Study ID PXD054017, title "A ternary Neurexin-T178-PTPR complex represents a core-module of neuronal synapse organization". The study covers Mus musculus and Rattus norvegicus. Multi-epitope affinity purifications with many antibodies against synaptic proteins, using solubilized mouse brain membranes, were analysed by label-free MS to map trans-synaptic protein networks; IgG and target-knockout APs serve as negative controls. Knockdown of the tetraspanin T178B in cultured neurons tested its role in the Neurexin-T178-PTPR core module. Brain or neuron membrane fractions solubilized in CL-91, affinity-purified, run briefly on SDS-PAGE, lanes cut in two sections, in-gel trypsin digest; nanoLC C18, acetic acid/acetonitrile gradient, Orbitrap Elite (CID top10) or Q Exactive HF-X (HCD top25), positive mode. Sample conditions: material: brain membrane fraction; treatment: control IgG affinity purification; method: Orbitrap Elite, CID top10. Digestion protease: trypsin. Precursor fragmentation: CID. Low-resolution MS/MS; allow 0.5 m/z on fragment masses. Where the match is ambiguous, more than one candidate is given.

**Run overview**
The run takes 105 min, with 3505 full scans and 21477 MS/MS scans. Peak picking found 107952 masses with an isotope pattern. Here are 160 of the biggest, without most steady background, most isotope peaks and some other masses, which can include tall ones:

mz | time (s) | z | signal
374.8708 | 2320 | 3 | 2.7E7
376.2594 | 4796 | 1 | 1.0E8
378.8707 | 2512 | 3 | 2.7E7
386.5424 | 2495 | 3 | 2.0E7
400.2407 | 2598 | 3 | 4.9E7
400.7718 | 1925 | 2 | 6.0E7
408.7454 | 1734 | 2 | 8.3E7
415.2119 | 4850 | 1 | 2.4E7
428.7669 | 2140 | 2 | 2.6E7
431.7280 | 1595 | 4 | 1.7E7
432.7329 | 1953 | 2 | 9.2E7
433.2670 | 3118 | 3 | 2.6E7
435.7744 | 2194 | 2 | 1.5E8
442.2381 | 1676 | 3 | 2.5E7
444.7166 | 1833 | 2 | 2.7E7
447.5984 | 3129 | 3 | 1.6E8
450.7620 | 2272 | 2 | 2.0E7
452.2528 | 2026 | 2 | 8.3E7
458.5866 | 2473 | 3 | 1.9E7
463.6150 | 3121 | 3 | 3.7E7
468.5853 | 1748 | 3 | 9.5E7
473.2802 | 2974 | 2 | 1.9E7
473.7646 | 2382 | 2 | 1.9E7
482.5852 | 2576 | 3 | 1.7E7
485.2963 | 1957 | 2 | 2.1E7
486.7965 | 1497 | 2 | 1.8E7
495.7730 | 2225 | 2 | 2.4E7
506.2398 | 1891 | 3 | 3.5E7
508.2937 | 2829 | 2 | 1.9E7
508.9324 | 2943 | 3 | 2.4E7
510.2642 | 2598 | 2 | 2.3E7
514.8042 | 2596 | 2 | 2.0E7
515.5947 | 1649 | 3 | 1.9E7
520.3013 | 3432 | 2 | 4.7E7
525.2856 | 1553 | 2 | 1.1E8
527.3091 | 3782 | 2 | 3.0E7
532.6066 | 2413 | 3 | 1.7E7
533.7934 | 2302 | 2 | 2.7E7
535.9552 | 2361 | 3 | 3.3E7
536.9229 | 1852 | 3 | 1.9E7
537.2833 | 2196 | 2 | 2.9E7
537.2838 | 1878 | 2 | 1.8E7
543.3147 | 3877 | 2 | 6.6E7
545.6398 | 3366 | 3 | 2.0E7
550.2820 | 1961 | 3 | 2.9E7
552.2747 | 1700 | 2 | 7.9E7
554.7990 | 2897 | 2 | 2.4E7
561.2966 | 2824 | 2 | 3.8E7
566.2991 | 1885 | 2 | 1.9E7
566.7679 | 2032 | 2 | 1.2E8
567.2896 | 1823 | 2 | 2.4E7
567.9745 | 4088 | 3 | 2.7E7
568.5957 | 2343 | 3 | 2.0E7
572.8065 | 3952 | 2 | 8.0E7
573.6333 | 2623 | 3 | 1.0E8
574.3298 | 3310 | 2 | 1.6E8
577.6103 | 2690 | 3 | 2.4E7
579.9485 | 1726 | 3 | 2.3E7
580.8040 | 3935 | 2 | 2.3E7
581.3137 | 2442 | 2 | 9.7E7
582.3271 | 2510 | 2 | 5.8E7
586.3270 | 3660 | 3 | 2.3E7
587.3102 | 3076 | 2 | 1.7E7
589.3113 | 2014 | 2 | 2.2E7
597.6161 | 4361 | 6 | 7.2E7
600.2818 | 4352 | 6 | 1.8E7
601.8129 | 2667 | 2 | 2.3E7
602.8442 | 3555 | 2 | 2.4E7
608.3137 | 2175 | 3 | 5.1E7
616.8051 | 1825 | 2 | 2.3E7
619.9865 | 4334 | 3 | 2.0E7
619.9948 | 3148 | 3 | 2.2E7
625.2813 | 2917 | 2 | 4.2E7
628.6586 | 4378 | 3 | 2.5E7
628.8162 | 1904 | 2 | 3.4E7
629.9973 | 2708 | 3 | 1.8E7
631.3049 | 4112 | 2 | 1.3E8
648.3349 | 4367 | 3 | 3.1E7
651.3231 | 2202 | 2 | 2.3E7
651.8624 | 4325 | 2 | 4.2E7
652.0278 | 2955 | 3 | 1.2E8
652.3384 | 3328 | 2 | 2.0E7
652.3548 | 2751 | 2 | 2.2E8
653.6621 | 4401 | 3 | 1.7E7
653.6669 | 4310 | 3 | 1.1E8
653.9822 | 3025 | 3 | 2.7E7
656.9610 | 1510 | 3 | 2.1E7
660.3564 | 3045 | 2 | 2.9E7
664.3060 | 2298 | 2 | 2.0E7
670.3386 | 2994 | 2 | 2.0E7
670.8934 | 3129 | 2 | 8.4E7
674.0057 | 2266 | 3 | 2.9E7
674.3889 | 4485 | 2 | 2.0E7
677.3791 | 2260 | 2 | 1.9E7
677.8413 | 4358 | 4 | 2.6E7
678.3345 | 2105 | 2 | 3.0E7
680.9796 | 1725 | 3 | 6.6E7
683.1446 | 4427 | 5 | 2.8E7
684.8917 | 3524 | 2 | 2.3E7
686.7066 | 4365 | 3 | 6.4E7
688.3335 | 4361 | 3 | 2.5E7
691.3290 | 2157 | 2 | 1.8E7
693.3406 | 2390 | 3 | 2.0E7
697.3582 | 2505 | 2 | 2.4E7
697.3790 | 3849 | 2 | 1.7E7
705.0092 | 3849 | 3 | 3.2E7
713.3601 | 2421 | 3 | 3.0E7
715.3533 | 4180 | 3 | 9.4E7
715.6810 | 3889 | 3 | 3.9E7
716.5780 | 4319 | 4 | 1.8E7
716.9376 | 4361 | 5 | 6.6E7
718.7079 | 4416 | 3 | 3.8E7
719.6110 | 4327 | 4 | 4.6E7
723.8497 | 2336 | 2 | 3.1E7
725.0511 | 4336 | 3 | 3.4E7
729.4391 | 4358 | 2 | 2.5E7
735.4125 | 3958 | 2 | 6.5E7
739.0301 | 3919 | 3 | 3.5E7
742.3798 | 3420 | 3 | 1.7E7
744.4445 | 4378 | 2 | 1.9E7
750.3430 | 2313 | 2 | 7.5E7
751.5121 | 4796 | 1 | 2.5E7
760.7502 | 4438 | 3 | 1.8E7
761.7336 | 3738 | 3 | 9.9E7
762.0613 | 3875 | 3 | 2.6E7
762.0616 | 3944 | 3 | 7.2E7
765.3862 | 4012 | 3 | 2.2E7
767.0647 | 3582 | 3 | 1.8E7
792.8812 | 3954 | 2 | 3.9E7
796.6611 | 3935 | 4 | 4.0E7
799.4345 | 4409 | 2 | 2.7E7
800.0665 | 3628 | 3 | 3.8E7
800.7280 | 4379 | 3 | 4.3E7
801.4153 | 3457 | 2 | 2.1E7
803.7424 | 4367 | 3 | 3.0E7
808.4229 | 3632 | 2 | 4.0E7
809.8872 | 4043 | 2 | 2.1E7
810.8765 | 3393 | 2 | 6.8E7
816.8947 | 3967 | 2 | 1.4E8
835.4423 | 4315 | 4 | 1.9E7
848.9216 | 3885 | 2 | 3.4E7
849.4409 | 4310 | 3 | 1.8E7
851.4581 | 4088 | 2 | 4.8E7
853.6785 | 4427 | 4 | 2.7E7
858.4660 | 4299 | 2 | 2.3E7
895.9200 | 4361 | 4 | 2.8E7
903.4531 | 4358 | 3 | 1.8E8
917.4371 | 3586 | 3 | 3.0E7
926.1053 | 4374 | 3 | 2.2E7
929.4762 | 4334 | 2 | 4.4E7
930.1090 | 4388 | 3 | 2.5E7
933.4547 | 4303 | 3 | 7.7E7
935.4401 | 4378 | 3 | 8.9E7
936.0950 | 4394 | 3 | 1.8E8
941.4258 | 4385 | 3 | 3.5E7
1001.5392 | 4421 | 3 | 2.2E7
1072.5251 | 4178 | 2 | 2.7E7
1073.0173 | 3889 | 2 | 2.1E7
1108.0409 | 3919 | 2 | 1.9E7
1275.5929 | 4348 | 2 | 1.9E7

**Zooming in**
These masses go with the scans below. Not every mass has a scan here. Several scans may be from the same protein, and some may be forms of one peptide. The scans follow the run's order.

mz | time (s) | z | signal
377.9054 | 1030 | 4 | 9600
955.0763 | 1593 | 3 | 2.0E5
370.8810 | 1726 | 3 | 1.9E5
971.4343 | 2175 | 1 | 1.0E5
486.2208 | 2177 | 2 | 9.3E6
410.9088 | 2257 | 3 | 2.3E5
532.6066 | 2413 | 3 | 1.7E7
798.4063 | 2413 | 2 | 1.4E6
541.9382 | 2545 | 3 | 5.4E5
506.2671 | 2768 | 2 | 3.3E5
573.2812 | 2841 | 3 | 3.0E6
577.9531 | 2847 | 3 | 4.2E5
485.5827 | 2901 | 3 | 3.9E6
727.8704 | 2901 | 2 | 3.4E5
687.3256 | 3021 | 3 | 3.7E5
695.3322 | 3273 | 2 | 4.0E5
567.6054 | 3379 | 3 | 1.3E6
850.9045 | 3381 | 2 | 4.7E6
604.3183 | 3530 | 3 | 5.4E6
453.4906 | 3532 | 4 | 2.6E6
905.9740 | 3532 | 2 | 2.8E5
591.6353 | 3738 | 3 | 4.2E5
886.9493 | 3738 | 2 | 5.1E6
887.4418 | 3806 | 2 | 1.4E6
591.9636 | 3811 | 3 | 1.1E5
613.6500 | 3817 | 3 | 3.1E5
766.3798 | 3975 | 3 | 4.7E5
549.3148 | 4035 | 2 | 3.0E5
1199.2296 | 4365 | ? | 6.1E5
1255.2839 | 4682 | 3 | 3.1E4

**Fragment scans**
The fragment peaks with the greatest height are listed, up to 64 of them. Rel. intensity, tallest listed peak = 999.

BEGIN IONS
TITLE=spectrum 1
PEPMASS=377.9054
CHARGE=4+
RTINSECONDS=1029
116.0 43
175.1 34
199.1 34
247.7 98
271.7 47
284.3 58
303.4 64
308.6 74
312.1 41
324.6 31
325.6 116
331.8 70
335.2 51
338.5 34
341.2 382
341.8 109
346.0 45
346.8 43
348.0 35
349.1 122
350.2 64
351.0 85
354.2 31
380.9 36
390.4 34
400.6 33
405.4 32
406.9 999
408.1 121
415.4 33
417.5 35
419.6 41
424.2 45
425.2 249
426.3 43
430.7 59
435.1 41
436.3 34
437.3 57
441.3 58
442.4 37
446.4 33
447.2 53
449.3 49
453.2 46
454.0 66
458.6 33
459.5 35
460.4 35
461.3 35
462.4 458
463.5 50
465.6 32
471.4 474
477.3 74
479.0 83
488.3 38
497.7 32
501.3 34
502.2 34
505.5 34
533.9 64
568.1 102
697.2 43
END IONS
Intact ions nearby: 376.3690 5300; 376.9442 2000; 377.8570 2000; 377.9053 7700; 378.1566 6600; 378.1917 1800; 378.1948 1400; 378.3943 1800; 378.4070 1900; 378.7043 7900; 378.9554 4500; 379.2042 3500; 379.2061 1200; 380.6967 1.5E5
Peak annotations: 175.1 y1; 341.2 y5^2; 349.1 b5^2; 406.9 y6^2; 462.4 y7-H2O^2 or b7-H2O^2; 471.4 y7^2; 568.1 b4; 697.2 b5
Proposed peptide: C[Carbamidomethyl]SC[Carbamidomethyl]C[Carbamidomethyl]EMNVHRR
Conf.: firm, 99%
From: Protein kinase C gamma type (Prkcg, P63318, Mus musculus)

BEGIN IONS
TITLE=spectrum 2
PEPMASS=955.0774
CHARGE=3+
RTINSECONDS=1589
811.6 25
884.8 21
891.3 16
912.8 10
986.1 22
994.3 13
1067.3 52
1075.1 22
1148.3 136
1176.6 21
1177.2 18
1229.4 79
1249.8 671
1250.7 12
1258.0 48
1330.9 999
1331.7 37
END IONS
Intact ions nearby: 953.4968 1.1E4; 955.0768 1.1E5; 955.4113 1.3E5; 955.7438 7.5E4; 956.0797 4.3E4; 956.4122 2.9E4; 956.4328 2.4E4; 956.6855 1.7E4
Peak annotations: 1148.3 a12; 1176.6 b12; 1330.9 b24^2 or y24^2
Proposed peptide: SDISGSC[Carbamidomethyl]GITPTGYKDC[Carbamidomethyl]APNDRM[Oxidation]C[Carbamidomethyl]GK
Conf.: tentative, 60%
From: Disintegrin and metalloproteinase domain-containing protein 2 (Adam2, Q63202, Rattus norvegicus), if the peptide is right

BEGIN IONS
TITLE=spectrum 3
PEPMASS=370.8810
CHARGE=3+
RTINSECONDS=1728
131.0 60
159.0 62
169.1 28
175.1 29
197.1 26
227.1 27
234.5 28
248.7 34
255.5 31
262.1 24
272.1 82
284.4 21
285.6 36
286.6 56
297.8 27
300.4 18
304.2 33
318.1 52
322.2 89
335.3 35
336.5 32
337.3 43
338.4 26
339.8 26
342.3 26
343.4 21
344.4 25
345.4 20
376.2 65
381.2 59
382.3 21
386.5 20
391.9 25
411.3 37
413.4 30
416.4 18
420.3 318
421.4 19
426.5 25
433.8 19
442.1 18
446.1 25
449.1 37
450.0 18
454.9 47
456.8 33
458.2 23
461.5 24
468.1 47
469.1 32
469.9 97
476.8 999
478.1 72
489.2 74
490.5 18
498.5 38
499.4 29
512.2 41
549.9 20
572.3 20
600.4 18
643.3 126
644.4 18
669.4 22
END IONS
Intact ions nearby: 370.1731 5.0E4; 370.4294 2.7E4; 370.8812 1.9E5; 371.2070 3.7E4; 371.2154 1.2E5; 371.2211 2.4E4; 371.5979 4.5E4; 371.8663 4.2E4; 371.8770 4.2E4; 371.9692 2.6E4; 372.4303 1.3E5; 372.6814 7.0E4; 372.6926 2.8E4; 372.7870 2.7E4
Peak annotations: 159.0 b2; 272.1 b3 or b6^2; 322.2 b7^2; 420.3 y8^2; 476.8 y9^2; 669.4 y6
Proposed peptide: SALGITVHQGK
Conf.: firm, 99%
From: Kelch-like ECH-associated protein 1 (Keap1, Q9Z2X8, Mus musculus)

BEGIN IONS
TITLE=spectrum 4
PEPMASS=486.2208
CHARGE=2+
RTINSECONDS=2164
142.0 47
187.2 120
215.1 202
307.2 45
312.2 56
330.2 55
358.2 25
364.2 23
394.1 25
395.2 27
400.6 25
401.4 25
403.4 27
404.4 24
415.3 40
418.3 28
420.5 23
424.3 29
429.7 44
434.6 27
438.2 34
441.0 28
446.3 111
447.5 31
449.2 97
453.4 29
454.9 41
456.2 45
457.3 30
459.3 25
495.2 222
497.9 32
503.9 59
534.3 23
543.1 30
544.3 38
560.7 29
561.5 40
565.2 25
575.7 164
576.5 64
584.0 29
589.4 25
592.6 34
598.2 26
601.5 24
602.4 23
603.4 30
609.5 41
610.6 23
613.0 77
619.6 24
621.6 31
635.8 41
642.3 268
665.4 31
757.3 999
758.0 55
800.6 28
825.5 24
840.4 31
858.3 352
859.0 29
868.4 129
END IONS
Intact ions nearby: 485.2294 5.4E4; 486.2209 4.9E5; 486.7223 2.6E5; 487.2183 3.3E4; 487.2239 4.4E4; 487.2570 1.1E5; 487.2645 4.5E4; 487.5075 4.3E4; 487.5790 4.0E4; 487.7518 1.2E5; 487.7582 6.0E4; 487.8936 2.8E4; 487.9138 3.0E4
Peak annotations: 187.2 a2; 215.1 b2; 307.2 y2; 312.2 b3-H2O; 330.2 b3; 438.2 y3; 449.2 a4; 495.2 y4; 534.3 b5; 642.3 y5; 665.4 b6; 757.3 y6; 825.5 b7; 840.4 y7-H2O; 858.3 y7
Proposed peptide: ITDFGMC[Carbamidomethyl]K
Conf.: firm, 99%
From: Protein kinase C gamma type (Prkcg, P63318, Mus musculus)

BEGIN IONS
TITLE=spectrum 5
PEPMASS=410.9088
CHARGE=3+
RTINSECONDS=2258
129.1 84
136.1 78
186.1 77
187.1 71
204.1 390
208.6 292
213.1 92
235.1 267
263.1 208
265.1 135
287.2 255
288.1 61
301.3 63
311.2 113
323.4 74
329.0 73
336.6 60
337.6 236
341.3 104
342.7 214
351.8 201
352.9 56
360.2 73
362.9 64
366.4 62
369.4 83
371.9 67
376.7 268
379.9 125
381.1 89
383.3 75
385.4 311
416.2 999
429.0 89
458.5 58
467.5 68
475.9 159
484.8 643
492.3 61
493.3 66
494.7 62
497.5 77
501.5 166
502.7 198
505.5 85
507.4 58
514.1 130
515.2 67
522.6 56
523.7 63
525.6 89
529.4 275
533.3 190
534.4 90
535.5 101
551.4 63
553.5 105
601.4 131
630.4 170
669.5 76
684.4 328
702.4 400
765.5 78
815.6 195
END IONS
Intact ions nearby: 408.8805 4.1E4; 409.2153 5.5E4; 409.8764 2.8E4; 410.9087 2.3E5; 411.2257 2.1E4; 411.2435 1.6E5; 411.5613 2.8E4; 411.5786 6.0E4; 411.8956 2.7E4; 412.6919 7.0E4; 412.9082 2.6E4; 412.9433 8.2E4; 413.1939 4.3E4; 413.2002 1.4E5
Peak annotations: 129.1 y1-H2O; 204.1 y2; 235.1 a2; 263.1 b2; 265.1 y5^2; 351.8 b6^2; 416.2 y4; 484.8 y9^2; 505.5 b9-H2O^2; 529.4 y5; 601.4 b5; 630.4 y6; 684.4 b6-H2O; 702.4 b6; 815.6 b7
Proposed peptide: YVKPITLPDGK
Conf.: firm, 99%
From: Double zinc ribbon and ankyrin repeat-containing protein 1 (Dzank1, Q8C008, Mus musculus)

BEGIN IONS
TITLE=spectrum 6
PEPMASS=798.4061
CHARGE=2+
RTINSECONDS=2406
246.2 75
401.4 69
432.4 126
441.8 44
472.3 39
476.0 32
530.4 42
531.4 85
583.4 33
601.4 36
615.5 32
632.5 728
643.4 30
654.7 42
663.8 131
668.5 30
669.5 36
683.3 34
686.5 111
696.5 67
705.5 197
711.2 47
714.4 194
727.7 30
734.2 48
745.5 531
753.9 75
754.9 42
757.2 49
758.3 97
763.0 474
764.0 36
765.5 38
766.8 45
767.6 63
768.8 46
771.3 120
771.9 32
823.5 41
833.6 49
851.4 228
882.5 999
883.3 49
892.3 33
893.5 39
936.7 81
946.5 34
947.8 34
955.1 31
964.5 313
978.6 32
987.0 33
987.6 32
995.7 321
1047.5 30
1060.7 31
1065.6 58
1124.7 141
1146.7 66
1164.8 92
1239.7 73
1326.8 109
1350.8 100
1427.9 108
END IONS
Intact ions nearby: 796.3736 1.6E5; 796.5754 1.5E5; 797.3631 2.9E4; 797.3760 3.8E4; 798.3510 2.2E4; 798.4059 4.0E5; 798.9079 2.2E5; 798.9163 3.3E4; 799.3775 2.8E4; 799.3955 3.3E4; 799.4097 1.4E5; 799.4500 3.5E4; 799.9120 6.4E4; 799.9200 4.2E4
Peak annotations: 246.2 y2; 432.4 y4; 441.8 y8^2; 472.3 b5; 531.4 y5; 583.4 b6-H2O; 601.4 b6; 615.5 y6-NH3; 632.5 y6; 663.8 y12^2; 686.5 a7; 696.5 b7-H2O; 705.5 y13-H2O^2; 714.4 b7; 745.5 y7; 763.0 y14^2; 823.5 a8; 833.6 b8-H2O; 851.4 b8; 882.5 y8; 946.5 b9-H2O; 964.5 b9; 978.6 y9-NH3; 995.7 y9; 1047.5 b10-H2O; 1065.6 b10; 1124.7 y10; 1146.7 b11-H2O; 1164.8 b11; 1239.7 y11; 1326.8 y12; 1350.8 b13; 1427.9 y13
Proposed peptide: APTSDEIHITVGEAR
Conf.: firm, 99%
From: Protein kinase C gamma type (Prkcg, P63318, Mus musculus)

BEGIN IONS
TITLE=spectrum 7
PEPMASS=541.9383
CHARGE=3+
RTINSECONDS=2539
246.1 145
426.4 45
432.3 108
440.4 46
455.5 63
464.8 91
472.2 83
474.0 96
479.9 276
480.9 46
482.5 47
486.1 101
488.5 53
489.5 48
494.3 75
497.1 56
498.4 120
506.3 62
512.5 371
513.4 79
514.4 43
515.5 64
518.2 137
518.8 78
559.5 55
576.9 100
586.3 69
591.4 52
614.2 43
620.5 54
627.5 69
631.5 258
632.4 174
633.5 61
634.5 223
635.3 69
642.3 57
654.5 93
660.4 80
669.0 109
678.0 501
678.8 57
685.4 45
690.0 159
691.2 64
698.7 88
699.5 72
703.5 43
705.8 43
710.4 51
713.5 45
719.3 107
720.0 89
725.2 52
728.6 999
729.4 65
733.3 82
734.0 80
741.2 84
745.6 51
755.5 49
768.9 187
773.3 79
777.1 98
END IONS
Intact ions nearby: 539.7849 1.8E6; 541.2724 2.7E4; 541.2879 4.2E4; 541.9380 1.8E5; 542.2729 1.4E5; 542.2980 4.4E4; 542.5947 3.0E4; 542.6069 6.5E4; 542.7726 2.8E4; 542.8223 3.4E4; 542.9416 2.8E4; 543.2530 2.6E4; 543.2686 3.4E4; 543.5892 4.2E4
Compared with scan 6, the neutral mass is about 28.00 Da heavier. Recurring here: that scan's b5, y2 and y4. Shifted by that mass, divided by the ion's charge: scan 6's y6 to 660.4, y12^2 to 678.0, y14^2 to 777.1.
Peak annotations: 246.1 y2; 432.3 y4; 472.2 b5; 486.1 y13^3; 512.5 y9^2; 576.9 y10^2; 634.5 y11^2; 660.4 y6; 678.0 y12^2; 690.0 b13^2; 728.6 y13^2; 777.1 y14^2
Proposed peptide: APTSDEIHIT[Formyl]VGEAR
Conf.: fair, 70%
Other contenders: APTS[Formyl]DEIHITVGEAR [speculative, 5%]
These differ only in where the modification sits.
From: Protein kinase C gamma type (Prkcg, P63318, Mus musculus), if the peptide is right

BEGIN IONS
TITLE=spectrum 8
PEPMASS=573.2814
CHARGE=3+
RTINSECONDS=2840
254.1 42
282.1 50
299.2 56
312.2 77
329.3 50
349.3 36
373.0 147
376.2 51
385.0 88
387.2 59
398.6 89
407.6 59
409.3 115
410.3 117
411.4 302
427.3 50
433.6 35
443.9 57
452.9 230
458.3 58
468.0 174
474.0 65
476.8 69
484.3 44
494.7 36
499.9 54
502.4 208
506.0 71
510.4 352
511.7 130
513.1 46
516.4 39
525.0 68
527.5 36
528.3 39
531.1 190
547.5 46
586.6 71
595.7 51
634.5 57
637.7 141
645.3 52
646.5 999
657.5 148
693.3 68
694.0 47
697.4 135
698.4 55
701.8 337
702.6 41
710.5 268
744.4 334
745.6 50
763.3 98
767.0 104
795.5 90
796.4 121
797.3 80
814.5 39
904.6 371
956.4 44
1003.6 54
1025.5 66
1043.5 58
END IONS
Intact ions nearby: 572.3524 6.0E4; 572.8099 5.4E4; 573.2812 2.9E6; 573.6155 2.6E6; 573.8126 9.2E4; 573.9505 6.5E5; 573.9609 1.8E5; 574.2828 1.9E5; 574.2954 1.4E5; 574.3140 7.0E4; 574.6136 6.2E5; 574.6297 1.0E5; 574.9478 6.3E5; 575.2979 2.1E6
Peak annotations: 299.2 b3; 312.2 y2; 373.0 y6^2; 409.3 b4-H2O; 410.3 b4-NH3; 411.4 y3; 427.3 b4; 452.9 y7^2; 502.4 y8^2; 510.4 y4; 531.1 y13^3 or b9^2; 646.5 y10^2; 657.5 y5; 697.4 b6-H2O; 710.5 y11^2; 744.4 y6; 745.6 y6 iso1; 767.0 y12^2; 795.5 y13^2; 796.4 b7-H2O; 797.3 b7-H2O iso1; 814.5 b7; 904.6 y7; 1003.6 y8; 1043.5 b9-H2O
Proposed peptide: QGLQC[Carbamidomethyl]QVC[Carbamidomethyl]SFVVHR
Conf.: firm, 99%
From: Protein kinase C gamma type (Prkcg, P63318, Mus musculus)

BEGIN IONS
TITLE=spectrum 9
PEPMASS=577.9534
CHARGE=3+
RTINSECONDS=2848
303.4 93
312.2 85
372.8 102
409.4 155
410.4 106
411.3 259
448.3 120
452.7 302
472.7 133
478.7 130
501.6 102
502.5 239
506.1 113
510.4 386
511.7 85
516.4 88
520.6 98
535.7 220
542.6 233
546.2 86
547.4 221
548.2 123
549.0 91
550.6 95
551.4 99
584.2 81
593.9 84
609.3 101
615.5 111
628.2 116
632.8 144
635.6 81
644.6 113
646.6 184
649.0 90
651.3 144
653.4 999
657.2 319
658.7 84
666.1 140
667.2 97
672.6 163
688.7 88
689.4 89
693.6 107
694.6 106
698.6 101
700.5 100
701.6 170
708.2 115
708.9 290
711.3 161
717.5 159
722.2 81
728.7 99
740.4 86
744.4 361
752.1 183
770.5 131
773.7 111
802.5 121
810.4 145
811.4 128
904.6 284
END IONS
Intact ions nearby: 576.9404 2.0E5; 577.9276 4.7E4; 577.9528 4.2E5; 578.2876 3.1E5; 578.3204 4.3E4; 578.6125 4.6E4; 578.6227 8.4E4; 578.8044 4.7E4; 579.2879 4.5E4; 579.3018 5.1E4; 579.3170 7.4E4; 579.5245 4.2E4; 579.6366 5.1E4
Relative to scan 8, the neutral mass is about 14.02 Da heavier. The peaks in common include scan 8's y2, y3, y4, y6, y7, y7^2 and y8^2. Shifted by that mass, divided by the ion's charge: scan 8's y10^2 to 653.4, y11^2 to 717.5, y13^2 to 802.5.
Peak annotations: 312.2 y2; 411.3 y3; 452.7 y7^2; 502.5 y8^2; 510.4 y4; 653.4 y10^2; 711.3 b6-H2O or b12^2; 717.5 y11^2; 744.4 y6; 802.5 y13^2; 904.6 y7
Proposed peptide: QGLQC[Propionamide]QVC[Carbamidomethyl]SFVVHR
Conf.: fair, 75%
From: Protein kinase C gamma type (Prkcg, P63318, Mus musculus), if the peptide is right

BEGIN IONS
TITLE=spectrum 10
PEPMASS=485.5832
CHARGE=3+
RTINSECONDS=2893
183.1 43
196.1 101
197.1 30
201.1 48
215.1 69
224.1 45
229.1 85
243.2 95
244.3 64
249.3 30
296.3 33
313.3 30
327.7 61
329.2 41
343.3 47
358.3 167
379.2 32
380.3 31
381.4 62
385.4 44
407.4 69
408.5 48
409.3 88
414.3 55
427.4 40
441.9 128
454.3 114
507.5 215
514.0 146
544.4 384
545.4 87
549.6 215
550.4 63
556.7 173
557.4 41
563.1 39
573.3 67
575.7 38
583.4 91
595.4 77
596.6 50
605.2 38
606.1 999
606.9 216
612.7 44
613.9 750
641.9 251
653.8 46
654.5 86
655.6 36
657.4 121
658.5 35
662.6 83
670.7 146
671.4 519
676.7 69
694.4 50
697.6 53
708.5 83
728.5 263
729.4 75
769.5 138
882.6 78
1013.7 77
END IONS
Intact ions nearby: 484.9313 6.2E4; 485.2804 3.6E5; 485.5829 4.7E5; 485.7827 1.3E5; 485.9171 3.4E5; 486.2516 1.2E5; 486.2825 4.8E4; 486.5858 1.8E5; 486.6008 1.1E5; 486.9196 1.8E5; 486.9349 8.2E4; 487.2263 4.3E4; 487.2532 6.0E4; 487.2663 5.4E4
Peak annotations: 229.1 b2; 243.2 y2-NH3; 327.7 y6^2; 343.3 b3; 385.4 y7^2; 414.3 a4; 441.9 y8^2; 454.3 y4; 507.5 y9^2; 556.7 y10^2; 573.3 b5; 583.4 y5; 613.9 y11^2; 654.5 y6; 655.6 y6 iso1; 671.4 y12^2; 769.5 y7; 882.6 y8; 1013.7 y9
Proposed peptide: LDNVMLDAEGHIK
Conf.: firm, 99%
From: Protein kinase C gamma type (Prkcg, P63318, Mus musculus)

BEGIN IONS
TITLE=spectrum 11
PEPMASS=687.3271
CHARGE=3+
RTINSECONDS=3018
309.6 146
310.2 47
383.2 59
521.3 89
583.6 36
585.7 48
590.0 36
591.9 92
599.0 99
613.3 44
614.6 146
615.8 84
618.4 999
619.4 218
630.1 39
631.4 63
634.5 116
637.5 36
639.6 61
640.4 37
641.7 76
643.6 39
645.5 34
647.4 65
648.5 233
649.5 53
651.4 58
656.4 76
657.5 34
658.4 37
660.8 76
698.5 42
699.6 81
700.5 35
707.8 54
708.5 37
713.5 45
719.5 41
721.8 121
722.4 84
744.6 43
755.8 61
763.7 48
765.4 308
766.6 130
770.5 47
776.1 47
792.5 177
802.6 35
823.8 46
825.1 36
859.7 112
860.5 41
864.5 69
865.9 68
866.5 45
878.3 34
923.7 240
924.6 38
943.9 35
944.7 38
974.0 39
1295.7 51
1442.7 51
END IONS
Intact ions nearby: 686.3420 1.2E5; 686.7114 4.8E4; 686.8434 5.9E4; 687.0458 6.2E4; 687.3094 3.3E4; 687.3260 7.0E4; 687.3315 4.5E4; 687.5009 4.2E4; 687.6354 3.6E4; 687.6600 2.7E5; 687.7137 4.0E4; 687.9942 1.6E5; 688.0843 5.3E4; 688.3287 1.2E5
Peak annotations: 309.6 y6^2; 521.3 y5; 599.0 b10^2; 618.4 y6; 619.4 y6 iso1; 648.5 b11^2; 698.5 y12^2; 721.8 b12^2; 765.4 y7; 766.6 y7 iso1; 770.5 b13^2; 792.5 y14^2; 864.5 y8; 865.9 y15^2; 923.7 y16^2; 974.0 y17^2; 1295.7 b11; 1442.7 b12
Proposed peptide: ITDFGMC[Carbamidomethyl]KENVFPGSTTR
Conf.: firm, 99%
From: Protein kinase C gamma type (Prkcg, P63318, Mus musculus)

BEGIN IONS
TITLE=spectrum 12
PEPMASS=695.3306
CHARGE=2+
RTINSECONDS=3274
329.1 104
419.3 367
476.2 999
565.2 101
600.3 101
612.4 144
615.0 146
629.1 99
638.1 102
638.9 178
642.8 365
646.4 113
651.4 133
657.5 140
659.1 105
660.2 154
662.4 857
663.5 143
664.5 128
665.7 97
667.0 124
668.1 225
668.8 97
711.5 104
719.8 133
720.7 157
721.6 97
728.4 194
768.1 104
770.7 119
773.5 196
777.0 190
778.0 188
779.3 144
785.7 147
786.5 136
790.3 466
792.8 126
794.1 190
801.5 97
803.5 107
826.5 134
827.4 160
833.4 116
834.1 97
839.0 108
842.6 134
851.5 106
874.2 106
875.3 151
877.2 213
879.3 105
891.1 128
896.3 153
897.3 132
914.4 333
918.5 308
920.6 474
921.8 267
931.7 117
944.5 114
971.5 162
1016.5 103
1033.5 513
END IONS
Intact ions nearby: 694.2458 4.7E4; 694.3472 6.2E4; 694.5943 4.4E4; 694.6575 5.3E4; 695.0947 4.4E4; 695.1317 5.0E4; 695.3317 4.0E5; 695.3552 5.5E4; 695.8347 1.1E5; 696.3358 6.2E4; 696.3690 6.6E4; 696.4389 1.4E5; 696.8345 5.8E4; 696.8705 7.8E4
Peak annotations: 419.3 y3; 476.2 y4; 600.3 b6; 662.4 y5; 663.5 y5 iso1; 667.0 y11^2; 728.4 b7; 790.3 y6; 914.4 b8; 918.5 y7; 971.5 b9; 1016.5 y8-NH3; 1033.5 y8
Proposed peptide: GADIDQQWGPFR
Conf.: firm, 99%
From: Double zinc ribbon and ankyrin repeat-containing protein 1 (Dzank1, Q8C008, Mus musculus)

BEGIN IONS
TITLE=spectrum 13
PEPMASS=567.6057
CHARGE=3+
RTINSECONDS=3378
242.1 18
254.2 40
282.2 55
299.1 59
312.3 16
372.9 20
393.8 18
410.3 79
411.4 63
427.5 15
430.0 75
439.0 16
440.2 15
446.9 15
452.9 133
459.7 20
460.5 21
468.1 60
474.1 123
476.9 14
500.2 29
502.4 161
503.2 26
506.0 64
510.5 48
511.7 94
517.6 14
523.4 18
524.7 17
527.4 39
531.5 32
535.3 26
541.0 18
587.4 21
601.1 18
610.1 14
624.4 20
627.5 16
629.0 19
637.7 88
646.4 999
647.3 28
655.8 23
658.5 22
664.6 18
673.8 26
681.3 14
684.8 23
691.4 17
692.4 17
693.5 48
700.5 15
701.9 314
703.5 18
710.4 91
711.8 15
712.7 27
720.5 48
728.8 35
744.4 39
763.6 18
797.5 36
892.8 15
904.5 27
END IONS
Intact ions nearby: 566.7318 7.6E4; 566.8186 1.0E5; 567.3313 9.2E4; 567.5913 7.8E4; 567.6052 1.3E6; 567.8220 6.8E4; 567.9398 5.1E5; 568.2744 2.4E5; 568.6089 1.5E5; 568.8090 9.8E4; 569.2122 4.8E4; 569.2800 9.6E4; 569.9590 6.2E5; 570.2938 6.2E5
Compared with scan 8, this peptide measures about 17.03 Da lighter. Recurring here: that scan's y4, y7, y7^2, y8^2 and y11^2. Moved by the same mass: that scan's b3 to 282.2, b4 to 410.3, b7 to 797.5.
Peak annotations: 254.2 a3; 282.2 b3; 410.3 b4; 452.9 y7^2; 474.1 y11^3; 502.4 y8^2; 510.5 y4; 511.7 y12^3; 587.4 b10-H2O^2; 710.4 y11^2; 797.5 b7; 904.5 y7
Proposed peptide: [Gln->pyro-Glu]-QGLQC[Carbamidomethyl]QVC[Carbamidomethyl]SFVVHR
Conf.: firm, 99%
From: Protein kinase C gamma type (Prkcg, P63318, Mus musculus)

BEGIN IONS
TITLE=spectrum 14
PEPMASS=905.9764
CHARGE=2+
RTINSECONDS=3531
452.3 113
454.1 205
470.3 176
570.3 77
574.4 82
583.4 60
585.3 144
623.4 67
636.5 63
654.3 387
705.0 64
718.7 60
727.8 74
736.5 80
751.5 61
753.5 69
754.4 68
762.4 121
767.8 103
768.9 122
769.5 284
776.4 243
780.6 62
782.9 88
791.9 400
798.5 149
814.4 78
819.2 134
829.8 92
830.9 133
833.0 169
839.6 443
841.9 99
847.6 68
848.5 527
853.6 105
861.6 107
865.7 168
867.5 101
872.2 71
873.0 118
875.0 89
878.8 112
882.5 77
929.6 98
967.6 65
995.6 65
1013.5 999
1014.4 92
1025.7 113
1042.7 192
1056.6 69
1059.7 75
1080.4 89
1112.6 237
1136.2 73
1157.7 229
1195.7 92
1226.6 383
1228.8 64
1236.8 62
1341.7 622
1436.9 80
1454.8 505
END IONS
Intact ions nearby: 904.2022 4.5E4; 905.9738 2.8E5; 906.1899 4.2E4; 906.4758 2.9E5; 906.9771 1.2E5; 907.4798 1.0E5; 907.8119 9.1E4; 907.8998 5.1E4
Relative to scan 10, this peptide measures about 356.21 Da heavier. Shared peaks include scan 10's y4, y5, y6, y7, y8 and y9. Moved by the same mass, divided by the ion's charge: that scan's b2 to 585.3 (b5 here), b5 to 929.6 (b8 here), y11^2 to 791.9 (y14^2 here).
Peak annotations: 452.3 b4-H2O; 454.1 y4; 470.3 b4; 583.4 y5; 585.3 b5; 636.5 y6-H2O; 654.3 y6; 727.8 y13^2; 751.5 y7-H2O; 769.5 y7; 776.4 b14^2; 780.6 b7-H2O; 791.9 y14^2; 798.5 b7; 833.0 b15^2; 839.6 y15-H2O^2; 848.5 y15^2; 882.5 y8; 929.6 b8; 995.6 y9-H2O; 1013.5 y9; 1014.4 y9 iso1; 1042.7 b9; 1112.6 y10; 1157.7 b10; 1226.6 y11; 1341.7 y12; 1454.8 y13
Proposed peptide: DLKLDNVMLDAEGHIK
Conf.: firm, 99%
From: Protein kinase C gamma type (Prkcg, P63318, Mus musculus)

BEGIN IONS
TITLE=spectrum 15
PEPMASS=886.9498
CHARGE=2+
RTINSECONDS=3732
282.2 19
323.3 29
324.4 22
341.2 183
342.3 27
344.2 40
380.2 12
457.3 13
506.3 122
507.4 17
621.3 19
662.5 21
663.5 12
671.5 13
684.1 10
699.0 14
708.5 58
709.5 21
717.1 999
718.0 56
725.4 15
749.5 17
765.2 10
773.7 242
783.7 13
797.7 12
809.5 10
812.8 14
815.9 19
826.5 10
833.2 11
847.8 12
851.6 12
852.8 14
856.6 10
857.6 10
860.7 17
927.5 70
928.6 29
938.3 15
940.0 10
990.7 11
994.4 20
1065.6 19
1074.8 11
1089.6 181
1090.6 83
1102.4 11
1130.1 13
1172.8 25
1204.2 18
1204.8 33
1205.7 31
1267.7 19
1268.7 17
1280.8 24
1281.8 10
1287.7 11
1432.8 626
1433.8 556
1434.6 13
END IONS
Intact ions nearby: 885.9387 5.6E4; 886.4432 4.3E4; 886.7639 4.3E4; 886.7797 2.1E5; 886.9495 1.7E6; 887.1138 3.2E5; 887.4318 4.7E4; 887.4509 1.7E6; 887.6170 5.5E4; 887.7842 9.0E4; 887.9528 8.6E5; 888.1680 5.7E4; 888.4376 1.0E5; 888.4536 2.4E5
Peak annotations: 323.3 b3-H2O; 341.2 b3; 506.3 y4; 507.4 y4 iso1; 708.5 y6; 709.5 y6 iso1; 717.1 y13^2; 773.7 y14^2; 1089.6 y10; 1090.6 y10 iso1; 1204.8 y11; 1205.7 y11 iso1; 1432.8 y13; 1433.8 y13 iso1
Proposed peptide: NLIPMDPNGLSDPYVK
Conf.: good, 90%
From: Protein kinase C gamma type (Prkcg, P63318, Mus musculus) (or a close relative)

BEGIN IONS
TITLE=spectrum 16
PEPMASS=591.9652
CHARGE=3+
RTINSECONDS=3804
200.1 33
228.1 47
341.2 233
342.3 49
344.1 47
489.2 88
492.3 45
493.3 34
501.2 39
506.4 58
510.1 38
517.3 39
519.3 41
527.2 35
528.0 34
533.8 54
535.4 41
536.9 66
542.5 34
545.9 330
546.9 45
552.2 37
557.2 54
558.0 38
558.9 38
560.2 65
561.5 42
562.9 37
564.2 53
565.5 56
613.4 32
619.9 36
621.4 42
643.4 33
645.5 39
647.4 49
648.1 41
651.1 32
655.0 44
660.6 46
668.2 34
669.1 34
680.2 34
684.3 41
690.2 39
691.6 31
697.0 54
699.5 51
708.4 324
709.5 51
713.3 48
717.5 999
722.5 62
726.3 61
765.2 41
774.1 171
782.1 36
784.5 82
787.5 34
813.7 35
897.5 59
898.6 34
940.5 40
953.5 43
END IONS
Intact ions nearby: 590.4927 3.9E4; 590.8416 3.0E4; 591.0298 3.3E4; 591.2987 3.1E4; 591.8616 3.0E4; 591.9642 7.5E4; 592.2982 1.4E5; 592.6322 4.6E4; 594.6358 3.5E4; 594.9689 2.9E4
Against scan 15, this peptide measures about 0.99 Da heavier. Shared peaks include scan 15's b3, y4, y6, y13^2 and y14^2.
Peak annotations: 341.2 b3; 489.2 y4-NH3; 506.4 y4; 545.9 y10^2; 621.4 y5; 684.3 b6; 708.4 y6; 709.5 y6 iso1; 717.5 y13^2; 774.1 y14^2; 953.5 b9
Proposed peptide: NLIPMDPN[Deamidated]GLSDPYVK
Conf.: good, 95%
From: Protein kinase C gamma type (Prkcg, P63318, Mus musculus) (or a close relative)

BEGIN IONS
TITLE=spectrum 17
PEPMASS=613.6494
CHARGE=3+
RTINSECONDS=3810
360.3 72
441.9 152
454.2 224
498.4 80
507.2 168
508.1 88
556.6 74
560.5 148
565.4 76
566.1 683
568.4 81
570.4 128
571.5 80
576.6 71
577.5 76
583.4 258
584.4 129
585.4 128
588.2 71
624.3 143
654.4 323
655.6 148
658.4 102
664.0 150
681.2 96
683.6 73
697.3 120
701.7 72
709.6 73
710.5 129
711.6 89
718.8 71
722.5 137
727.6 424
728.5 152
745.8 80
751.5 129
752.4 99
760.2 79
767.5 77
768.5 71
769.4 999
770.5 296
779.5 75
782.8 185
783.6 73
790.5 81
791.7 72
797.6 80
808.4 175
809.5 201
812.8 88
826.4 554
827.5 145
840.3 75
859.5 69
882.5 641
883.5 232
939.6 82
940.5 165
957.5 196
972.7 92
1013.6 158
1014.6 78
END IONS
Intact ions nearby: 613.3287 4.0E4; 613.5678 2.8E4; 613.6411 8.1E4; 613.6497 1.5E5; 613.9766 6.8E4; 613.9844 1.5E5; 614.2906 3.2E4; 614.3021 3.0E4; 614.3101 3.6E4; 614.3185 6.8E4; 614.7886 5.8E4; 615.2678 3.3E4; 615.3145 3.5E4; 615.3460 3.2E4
Relative to scan 14, the neutral mass is about 27.99 Da heavier. The peaks in common include that scan's y4, y5, y6, y7, y8 and y9. Shifted by that mass, divided by the ion's charge: that scan's b7 to 826.4, b8 to 957.5, b14^2 to 790.5.
Peak annotations: 441.9 y8^2; 454.2 y4; 507.2 y9^2; 565.4 y5-H2O; 566.1 y15^3; 583.4 y5; 584.4 y5 iso1; 654.4 y6; 727.6 b6 or y13^2; 769.4 y7; 770.5 y7 iso1; 790.5 b14^2; 808.4 b7-H2O; 826.4 b7; 827.5 b7 iso1; 882.5 y8; 883.5 y8 iso1; 957.5 b8; 1013.6 y9; 1014.6 y9 iso1
Proposed peptide: [Formyl]-DLKLDNVMLDAEGHIK
Conf.: good, 90%
From: Protein kinase C gamma type (Prkcg, P63318, Mus musculus)

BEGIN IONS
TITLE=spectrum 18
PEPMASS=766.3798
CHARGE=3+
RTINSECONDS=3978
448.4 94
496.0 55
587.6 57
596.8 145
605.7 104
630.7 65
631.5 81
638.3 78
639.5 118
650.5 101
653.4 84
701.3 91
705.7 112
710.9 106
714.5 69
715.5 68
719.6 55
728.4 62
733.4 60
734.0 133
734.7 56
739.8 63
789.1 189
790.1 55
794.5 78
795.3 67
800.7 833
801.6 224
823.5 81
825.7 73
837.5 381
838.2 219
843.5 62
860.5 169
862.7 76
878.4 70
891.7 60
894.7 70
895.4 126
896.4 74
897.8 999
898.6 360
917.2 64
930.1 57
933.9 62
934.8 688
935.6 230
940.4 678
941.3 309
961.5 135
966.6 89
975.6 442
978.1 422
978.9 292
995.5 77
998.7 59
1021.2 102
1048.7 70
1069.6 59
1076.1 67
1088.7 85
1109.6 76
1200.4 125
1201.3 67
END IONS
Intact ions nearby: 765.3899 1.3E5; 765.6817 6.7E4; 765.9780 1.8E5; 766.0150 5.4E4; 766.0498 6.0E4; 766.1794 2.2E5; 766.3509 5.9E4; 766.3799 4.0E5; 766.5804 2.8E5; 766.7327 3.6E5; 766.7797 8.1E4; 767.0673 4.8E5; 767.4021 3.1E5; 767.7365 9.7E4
Peak annotations: none made
Proposed peptide: unknown

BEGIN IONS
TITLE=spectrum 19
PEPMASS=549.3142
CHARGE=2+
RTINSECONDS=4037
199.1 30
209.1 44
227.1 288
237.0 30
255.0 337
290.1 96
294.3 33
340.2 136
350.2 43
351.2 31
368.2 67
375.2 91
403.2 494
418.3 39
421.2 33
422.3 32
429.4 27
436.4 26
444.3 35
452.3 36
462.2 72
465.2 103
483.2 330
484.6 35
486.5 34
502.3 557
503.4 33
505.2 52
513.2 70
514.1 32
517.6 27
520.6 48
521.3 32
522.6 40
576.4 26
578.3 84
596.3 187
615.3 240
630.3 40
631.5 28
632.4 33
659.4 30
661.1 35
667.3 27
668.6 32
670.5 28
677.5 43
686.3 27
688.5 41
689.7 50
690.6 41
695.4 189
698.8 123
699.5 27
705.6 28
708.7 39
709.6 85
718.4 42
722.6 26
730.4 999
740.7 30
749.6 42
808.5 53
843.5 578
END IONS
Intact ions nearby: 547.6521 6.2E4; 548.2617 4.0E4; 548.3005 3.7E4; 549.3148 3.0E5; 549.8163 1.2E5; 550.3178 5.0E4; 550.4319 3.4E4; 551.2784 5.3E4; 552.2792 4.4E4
Peak annotations: 290.1 b3; 375.2 a4 or b7-H2O^2; 403.2 b4; 502.3 b5; 503.4 b5 iso1; 596.3 y4; 630.3 b6; 677.5 y5-H2O; 695.4 y5; 808.5 y6
Proposed peptide: SSDLVKHRR
Conf.: good, 95%
From: Zinc finger protein 48 (Znf48, Q3US17, Mus musculus)

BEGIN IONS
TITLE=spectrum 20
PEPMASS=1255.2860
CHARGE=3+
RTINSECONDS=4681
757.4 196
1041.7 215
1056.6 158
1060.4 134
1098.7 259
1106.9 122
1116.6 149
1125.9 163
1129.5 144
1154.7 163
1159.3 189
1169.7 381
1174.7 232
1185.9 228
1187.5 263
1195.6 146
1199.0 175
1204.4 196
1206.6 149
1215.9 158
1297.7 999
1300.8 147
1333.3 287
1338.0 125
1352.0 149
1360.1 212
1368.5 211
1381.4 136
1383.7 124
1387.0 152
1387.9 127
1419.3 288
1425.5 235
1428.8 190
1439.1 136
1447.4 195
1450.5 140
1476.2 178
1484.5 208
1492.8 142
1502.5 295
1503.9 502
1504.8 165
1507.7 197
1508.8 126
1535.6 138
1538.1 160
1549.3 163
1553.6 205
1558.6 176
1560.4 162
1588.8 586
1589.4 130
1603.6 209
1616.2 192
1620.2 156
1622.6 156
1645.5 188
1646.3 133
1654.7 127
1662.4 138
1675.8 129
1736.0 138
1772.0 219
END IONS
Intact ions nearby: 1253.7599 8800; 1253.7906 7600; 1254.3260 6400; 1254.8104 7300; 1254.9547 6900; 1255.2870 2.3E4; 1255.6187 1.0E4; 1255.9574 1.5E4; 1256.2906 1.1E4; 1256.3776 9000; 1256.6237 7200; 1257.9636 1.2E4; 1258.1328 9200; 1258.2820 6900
Peak annotations: 757.4 b8; 1041.7 y8; 1060.4 b20^2; 1098.7 b11; 1154.7 y9; 1169.7 b12; 1503.9 y25^2; 1558.6 y12; 1589.4 y27^2
Proposed peptide: [Gln->pyro-Glu]-QGASFIGILDIAGFEIFELNSFEQLC[Carbamidomethyl]INYTNEK
Conf.: good, 90%
From: Myosin-10 (Myh10, Q61879, Mus musculus)

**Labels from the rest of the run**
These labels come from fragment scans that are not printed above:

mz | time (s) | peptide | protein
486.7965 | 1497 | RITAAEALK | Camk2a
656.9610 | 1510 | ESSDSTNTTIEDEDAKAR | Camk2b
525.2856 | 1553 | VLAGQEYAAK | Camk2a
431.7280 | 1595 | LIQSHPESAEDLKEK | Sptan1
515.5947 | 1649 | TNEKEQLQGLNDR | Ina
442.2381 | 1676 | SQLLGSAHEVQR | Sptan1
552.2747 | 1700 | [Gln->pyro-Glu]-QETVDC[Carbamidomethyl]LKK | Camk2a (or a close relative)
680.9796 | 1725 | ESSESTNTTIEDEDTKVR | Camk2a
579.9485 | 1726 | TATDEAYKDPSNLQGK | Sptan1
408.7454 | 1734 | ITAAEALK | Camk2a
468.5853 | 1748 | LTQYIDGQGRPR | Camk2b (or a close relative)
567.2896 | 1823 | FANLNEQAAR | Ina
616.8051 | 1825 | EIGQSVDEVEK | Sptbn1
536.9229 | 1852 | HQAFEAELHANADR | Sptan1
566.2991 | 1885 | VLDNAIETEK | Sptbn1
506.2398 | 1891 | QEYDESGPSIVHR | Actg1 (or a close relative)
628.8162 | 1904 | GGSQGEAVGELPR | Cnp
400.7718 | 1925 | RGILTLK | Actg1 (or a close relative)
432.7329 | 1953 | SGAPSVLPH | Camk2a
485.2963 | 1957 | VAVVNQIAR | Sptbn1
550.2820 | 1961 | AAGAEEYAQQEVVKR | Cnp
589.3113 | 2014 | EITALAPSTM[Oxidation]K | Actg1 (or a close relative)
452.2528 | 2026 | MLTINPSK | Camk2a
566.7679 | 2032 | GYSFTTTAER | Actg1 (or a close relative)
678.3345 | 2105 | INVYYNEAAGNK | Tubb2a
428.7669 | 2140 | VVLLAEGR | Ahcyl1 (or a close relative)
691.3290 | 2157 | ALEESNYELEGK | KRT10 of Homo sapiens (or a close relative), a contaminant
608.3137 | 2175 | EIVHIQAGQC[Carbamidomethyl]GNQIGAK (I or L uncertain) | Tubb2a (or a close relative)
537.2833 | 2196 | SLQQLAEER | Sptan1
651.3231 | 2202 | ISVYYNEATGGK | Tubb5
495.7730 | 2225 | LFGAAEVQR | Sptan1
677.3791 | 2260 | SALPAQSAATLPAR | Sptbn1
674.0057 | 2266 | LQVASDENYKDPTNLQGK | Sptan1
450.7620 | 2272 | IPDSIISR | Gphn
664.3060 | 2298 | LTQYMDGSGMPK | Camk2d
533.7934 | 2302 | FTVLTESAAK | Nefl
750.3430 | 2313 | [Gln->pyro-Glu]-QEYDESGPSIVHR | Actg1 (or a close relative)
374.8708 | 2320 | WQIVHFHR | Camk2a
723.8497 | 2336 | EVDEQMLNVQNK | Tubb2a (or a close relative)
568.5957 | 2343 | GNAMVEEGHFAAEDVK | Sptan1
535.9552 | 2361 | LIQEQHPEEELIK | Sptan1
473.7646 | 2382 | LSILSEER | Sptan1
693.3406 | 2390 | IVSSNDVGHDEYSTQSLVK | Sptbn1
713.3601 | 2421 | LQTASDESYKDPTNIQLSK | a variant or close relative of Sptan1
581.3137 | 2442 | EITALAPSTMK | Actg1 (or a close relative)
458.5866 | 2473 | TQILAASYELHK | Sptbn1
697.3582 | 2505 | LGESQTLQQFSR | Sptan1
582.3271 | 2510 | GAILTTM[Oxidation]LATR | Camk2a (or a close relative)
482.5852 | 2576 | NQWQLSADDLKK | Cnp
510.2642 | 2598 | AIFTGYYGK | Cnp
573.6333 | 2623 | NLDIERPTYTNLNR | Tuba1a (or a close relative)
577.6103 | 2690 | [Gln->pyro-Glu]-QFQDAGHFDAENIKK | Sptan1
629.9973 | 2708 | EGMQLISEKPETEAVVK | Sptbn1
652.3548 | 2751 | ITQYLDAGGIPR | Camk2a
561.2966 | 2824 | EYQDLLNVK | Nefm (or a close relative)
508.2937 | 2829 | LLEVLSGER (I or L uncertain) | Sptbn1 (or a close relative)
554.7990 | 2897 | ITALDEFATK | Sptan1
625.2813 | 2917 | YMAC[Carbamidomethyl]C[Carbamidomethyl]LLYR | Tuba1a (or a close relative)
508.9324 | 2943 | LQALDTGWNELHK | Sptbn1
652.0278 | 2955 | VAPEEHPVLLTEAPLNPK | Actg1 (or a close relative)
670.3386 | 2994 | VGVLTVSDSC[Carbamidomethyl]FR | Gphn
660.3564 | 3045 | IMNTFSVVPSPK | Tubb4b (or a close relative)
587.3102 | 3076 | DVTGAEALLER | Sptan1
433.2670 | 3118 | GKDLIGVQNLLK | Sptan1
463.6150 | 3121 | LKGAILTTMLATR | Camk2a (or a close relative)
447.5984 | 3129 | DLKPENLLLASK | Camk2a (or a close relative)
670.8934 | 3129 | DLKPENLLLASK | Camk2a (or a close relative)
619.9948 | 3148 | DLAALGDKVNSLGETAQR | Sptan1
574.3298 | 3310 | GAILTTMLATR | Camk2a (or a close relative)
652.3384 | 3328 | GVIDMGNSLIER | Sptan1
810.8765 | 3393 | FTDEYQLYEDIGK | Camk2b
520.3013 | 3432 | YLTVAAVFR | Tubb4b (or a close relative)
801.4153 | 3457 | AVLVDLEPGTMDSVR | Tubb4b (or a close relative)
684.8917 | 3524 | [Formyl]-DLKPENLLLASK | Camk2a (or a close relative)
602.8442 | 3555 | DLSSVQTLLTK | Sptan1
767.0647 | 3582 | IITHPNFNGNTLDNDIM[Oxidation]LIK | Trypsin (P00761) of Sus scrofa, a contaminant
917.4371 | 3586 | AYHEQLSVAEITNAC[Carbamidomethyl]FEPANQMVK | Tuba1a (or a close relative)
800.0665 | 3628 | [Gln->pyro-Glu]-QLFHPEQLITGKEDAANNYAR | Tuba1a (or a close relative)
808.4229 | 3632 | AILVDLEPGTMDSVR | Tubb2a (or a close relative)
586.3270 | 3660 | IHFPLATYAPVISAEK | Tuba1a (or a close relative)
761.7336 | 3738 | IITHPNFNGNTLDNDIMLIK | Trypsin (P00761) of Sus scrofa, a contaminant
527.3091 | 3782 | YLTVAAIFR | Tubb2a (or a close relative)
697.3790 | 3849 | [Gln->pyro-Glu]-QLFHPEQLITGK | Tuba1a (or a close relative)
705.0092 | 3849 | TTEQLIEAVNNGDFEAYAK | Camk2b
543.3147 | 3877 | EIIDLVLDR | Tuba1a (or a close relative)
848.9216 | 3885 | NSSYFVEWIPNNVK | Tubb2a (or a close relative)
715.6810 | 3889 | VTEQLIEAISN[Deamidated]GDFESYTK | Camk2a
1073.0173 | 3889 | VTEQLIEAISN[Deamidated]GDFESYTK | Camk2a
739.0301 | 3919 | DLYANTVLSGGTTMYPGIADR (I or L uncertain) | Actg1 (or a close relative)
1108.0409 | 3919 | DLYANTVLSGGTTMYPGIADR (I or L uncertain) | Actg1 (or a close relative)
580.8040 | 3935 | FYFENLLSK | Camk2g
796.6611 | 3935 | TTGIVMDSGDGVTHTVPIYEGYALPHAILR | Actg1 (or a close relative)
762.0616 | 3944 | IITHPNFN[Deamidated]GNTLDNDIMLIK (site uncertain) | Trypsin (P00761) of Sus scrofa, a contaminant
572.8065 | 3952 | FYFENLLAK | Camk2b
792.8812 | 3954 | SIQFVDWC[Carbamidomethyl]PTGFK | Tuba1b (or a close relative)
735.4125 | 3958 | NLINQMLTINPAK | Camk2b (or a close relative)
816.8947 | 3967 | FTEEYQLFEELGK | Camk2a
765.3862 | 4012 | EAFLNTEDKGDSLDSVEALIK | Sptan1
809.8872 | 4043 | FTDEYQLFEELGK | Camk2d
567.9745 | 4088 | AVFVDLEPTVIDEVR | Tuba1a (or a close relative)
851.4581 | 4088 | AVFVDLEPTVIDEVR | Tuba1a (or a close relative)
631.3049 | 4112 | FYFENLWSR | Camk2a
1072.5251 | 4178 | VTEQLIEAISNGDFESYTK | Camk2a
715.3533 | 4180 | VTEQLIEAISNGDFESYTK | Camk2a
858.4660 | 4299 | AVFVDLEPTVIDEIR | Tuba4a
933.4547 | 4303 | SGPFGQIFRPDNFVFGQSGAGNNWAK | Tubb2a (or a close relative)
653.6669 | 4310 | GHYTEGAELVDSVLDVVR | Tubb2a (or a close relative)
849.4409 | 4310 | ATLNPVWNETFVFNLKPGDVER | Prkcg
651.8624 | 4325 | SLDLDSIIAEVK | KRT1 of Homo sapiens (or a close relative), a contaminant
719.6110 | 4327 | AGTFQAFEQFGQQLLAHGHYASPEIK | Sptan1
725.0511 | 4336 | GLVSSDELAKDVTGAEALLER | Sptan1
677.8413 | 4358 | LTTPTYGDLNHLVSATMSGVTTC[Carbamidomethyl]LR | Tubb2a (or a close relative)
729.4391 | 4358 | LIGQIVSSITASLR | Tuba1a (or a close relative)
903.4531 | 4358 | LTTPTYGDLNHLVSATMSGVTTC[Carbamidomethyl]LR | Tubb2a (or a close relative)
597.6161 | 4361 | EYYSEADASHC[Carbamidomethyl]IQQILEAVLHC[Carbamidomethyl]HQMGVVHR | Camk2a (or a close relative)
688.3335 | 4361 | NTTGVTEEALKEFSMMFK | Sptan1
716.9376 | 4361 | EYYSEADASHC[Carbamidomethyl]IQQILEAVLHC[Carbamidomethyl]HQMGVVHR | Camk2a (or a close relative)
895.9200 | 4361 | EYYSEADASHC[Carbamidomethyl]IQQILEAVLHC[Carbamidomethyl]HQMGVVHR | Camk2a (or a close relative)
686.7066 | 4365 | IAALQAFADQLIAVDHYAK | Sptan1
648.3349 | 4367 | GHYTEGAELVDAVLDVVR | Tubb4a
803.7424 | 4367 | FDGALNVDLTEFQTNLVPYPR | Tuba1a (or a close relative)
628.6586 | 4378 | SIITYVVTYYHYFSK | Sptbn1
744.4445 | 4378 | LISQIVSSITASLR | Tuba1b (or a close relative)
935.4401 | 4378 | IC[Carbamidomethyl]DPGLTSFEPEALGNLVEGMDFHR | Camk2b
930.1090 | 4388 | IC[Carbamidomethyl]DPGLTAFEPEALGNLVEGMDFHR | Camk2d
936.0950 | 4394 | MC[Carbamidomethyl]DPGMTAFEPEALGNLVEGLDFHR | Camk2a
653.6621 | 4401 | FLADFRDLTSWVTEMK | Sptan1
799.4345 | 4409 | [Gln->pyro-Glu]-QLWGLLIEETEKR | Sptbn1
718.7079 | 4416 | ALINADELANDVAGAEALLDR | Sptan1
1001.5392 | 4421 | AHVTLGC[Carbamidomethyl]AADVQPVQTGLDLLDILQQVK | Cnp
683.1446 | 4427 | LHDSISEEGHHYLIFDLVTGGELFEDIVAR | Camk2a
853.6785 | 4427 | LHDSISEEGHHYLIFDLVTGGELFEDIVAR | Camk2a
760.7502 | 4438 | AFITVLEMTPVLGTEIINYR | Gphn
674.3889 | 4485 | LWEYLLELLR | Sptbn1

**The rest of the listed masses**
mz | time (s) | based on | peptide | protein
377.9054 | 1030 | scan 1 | C[Carbamidomethyl]SC[Carbamidomethyl]C[Carbamidomethyl]EMNVHRR | Prkcg
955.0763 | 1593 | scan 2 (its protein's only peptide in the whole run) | SDISGSC[Carbamidomethyl]GITPTGYKDC[Carbamidomethyl]APNDRM[Oxidation]C[Carbamidomethyl]GK (uncertain) | Adam2, if the peptide is right (rests on one peptide)
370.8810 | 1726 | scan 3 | SALGITVHQGK | Keap1
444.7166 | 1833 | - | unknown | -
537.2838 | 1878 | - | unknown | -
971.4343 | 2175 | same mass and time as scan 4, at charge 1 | ITDFGMC[Carbamidomethyl]K | Prkcg
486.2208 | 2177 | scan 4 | ITDFGMC[Carbamidomethyl]K | Prkcg
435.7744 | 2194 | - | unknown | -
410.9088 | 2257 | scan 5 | YVKPITLPDGK | Dzank1
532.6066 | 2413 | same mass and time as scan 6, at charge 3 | APTSDEIHITVGEAR | Prkcg
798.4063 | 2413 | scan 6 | APTSDEIHITVGEAR | Prkcg
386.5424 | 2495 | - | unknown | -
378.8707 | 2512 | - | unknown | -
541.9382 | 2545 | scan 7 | APTSDEIHIT[Formyl]VGEAR (uncertain) | Prkcg, if the peptide is right
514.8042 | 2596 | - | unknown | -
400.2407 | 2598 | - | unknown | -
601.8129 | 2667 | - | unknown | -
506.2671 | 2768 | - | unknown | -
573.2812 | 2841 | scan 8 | QGLQC[Carbamidomethyl]QVC[Carbamidomethyl]SFVVHR | Prkcg
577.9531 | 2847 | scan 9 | QGLQC[Propionamide]QVC[Carbamidomethyl]SFVVHR (uncertain) | Prkcg, if the peptide is right
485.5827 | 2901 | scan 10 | LDNVMLDAEGHIK | Prkcg
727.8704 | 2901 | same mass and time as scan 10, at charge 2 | LDNVMLDAEGHIK | Prkcg
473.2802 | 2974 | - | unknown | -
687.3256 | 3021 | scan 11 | ITDFGMC[Carbamidomethyl]KENVFPGSTTR | Prkcg
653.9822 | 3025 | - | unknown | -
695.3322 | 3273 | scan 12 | GADIDQQWGPFR | Dzank1
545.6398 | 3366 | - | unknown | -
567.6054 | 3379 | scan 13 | [Gln->pyro-Glu]-QGLQC[Carbamidomethyl]QVC[Carbamidomethyl]SFVVHR | Prkcg
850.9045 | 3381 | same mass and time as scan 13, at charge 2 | [Gln->pyro-Glu]-QGLQC[Carbamidomethyl]QVC[Carbamidomethyl]SFVVHR | Prkcg
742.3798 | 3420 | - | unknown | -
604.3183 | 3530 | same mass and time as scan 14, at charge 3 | DLKLDNVMLDAEGHIK | Prkcg
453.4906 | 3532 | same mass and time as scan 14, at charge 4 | DLKLDNVMLDAEGHIK | Prkcg
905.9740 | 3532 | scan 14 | DLKLDNVMLDAEGHIK | Prkcg
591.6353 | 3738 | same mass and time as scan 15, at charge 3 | NLIPMDPNGLSDPYVK | Prkcg (or a close relative)
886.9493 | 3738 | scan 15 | NLIPMDPNGLSDPYVK | Prkcg (or a close relative)
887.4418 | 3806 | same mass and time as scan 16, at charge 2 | NLIPMDPN[Deamidated]GLSDPYVK | Prkcg (or a close relative)
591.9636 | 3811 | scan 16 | NLIPMDPN[Deamidated]GLSDPYVK | Prkcg (or a close relative)
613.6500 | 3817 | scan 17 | [Formyl]-DLKLDNVMLDAEGHIK | Prkcg
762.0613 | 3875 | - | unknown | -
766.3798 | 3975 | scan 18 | unknown | -
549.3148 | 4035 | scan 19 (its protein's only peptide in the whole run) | SSDLVKHRR | Znf48 (rests on one peptide)
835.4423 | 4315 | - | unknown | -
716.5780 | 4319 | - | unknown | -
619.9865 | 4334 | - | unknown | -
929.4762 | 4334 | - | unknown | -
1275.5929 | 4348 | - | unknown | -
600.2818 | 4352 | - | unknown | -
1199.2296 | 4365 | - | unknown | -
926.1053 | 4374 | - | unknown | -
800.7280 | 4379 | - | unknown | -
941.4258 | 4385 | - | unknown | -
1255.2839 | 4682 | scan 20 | [Gln->pyro-Glu]-QGASFIGILDIAGFEIFELNSFEQLC[Carbamidomethyl]INYTNEK | Myh10
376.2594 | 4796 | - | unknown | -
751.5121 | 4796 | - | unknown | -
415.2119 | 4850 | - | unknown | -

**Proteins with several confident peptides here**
- Scans 1, 4, 6, 8, 10, 11, 13, 14, 15, 16 and 17: 8 peptides of Protein kinase C gamma type (Prkcg, P63318, Mus musculus). These scans cover residues 62-75, 131-141, 167-197 and 480-513 of its 697 residues. 1 of the peptides could also come from a close relative. Scans 7 and 9 may belong here too.
- Scans 5 and 12: 2 peptides of Double zinc ribbon and ankyrin repeat-containing protein 1 (Dzank1, Q8C008, Mus musculus). These scans cover residues 68-78 and 690-701 of its 778 residues.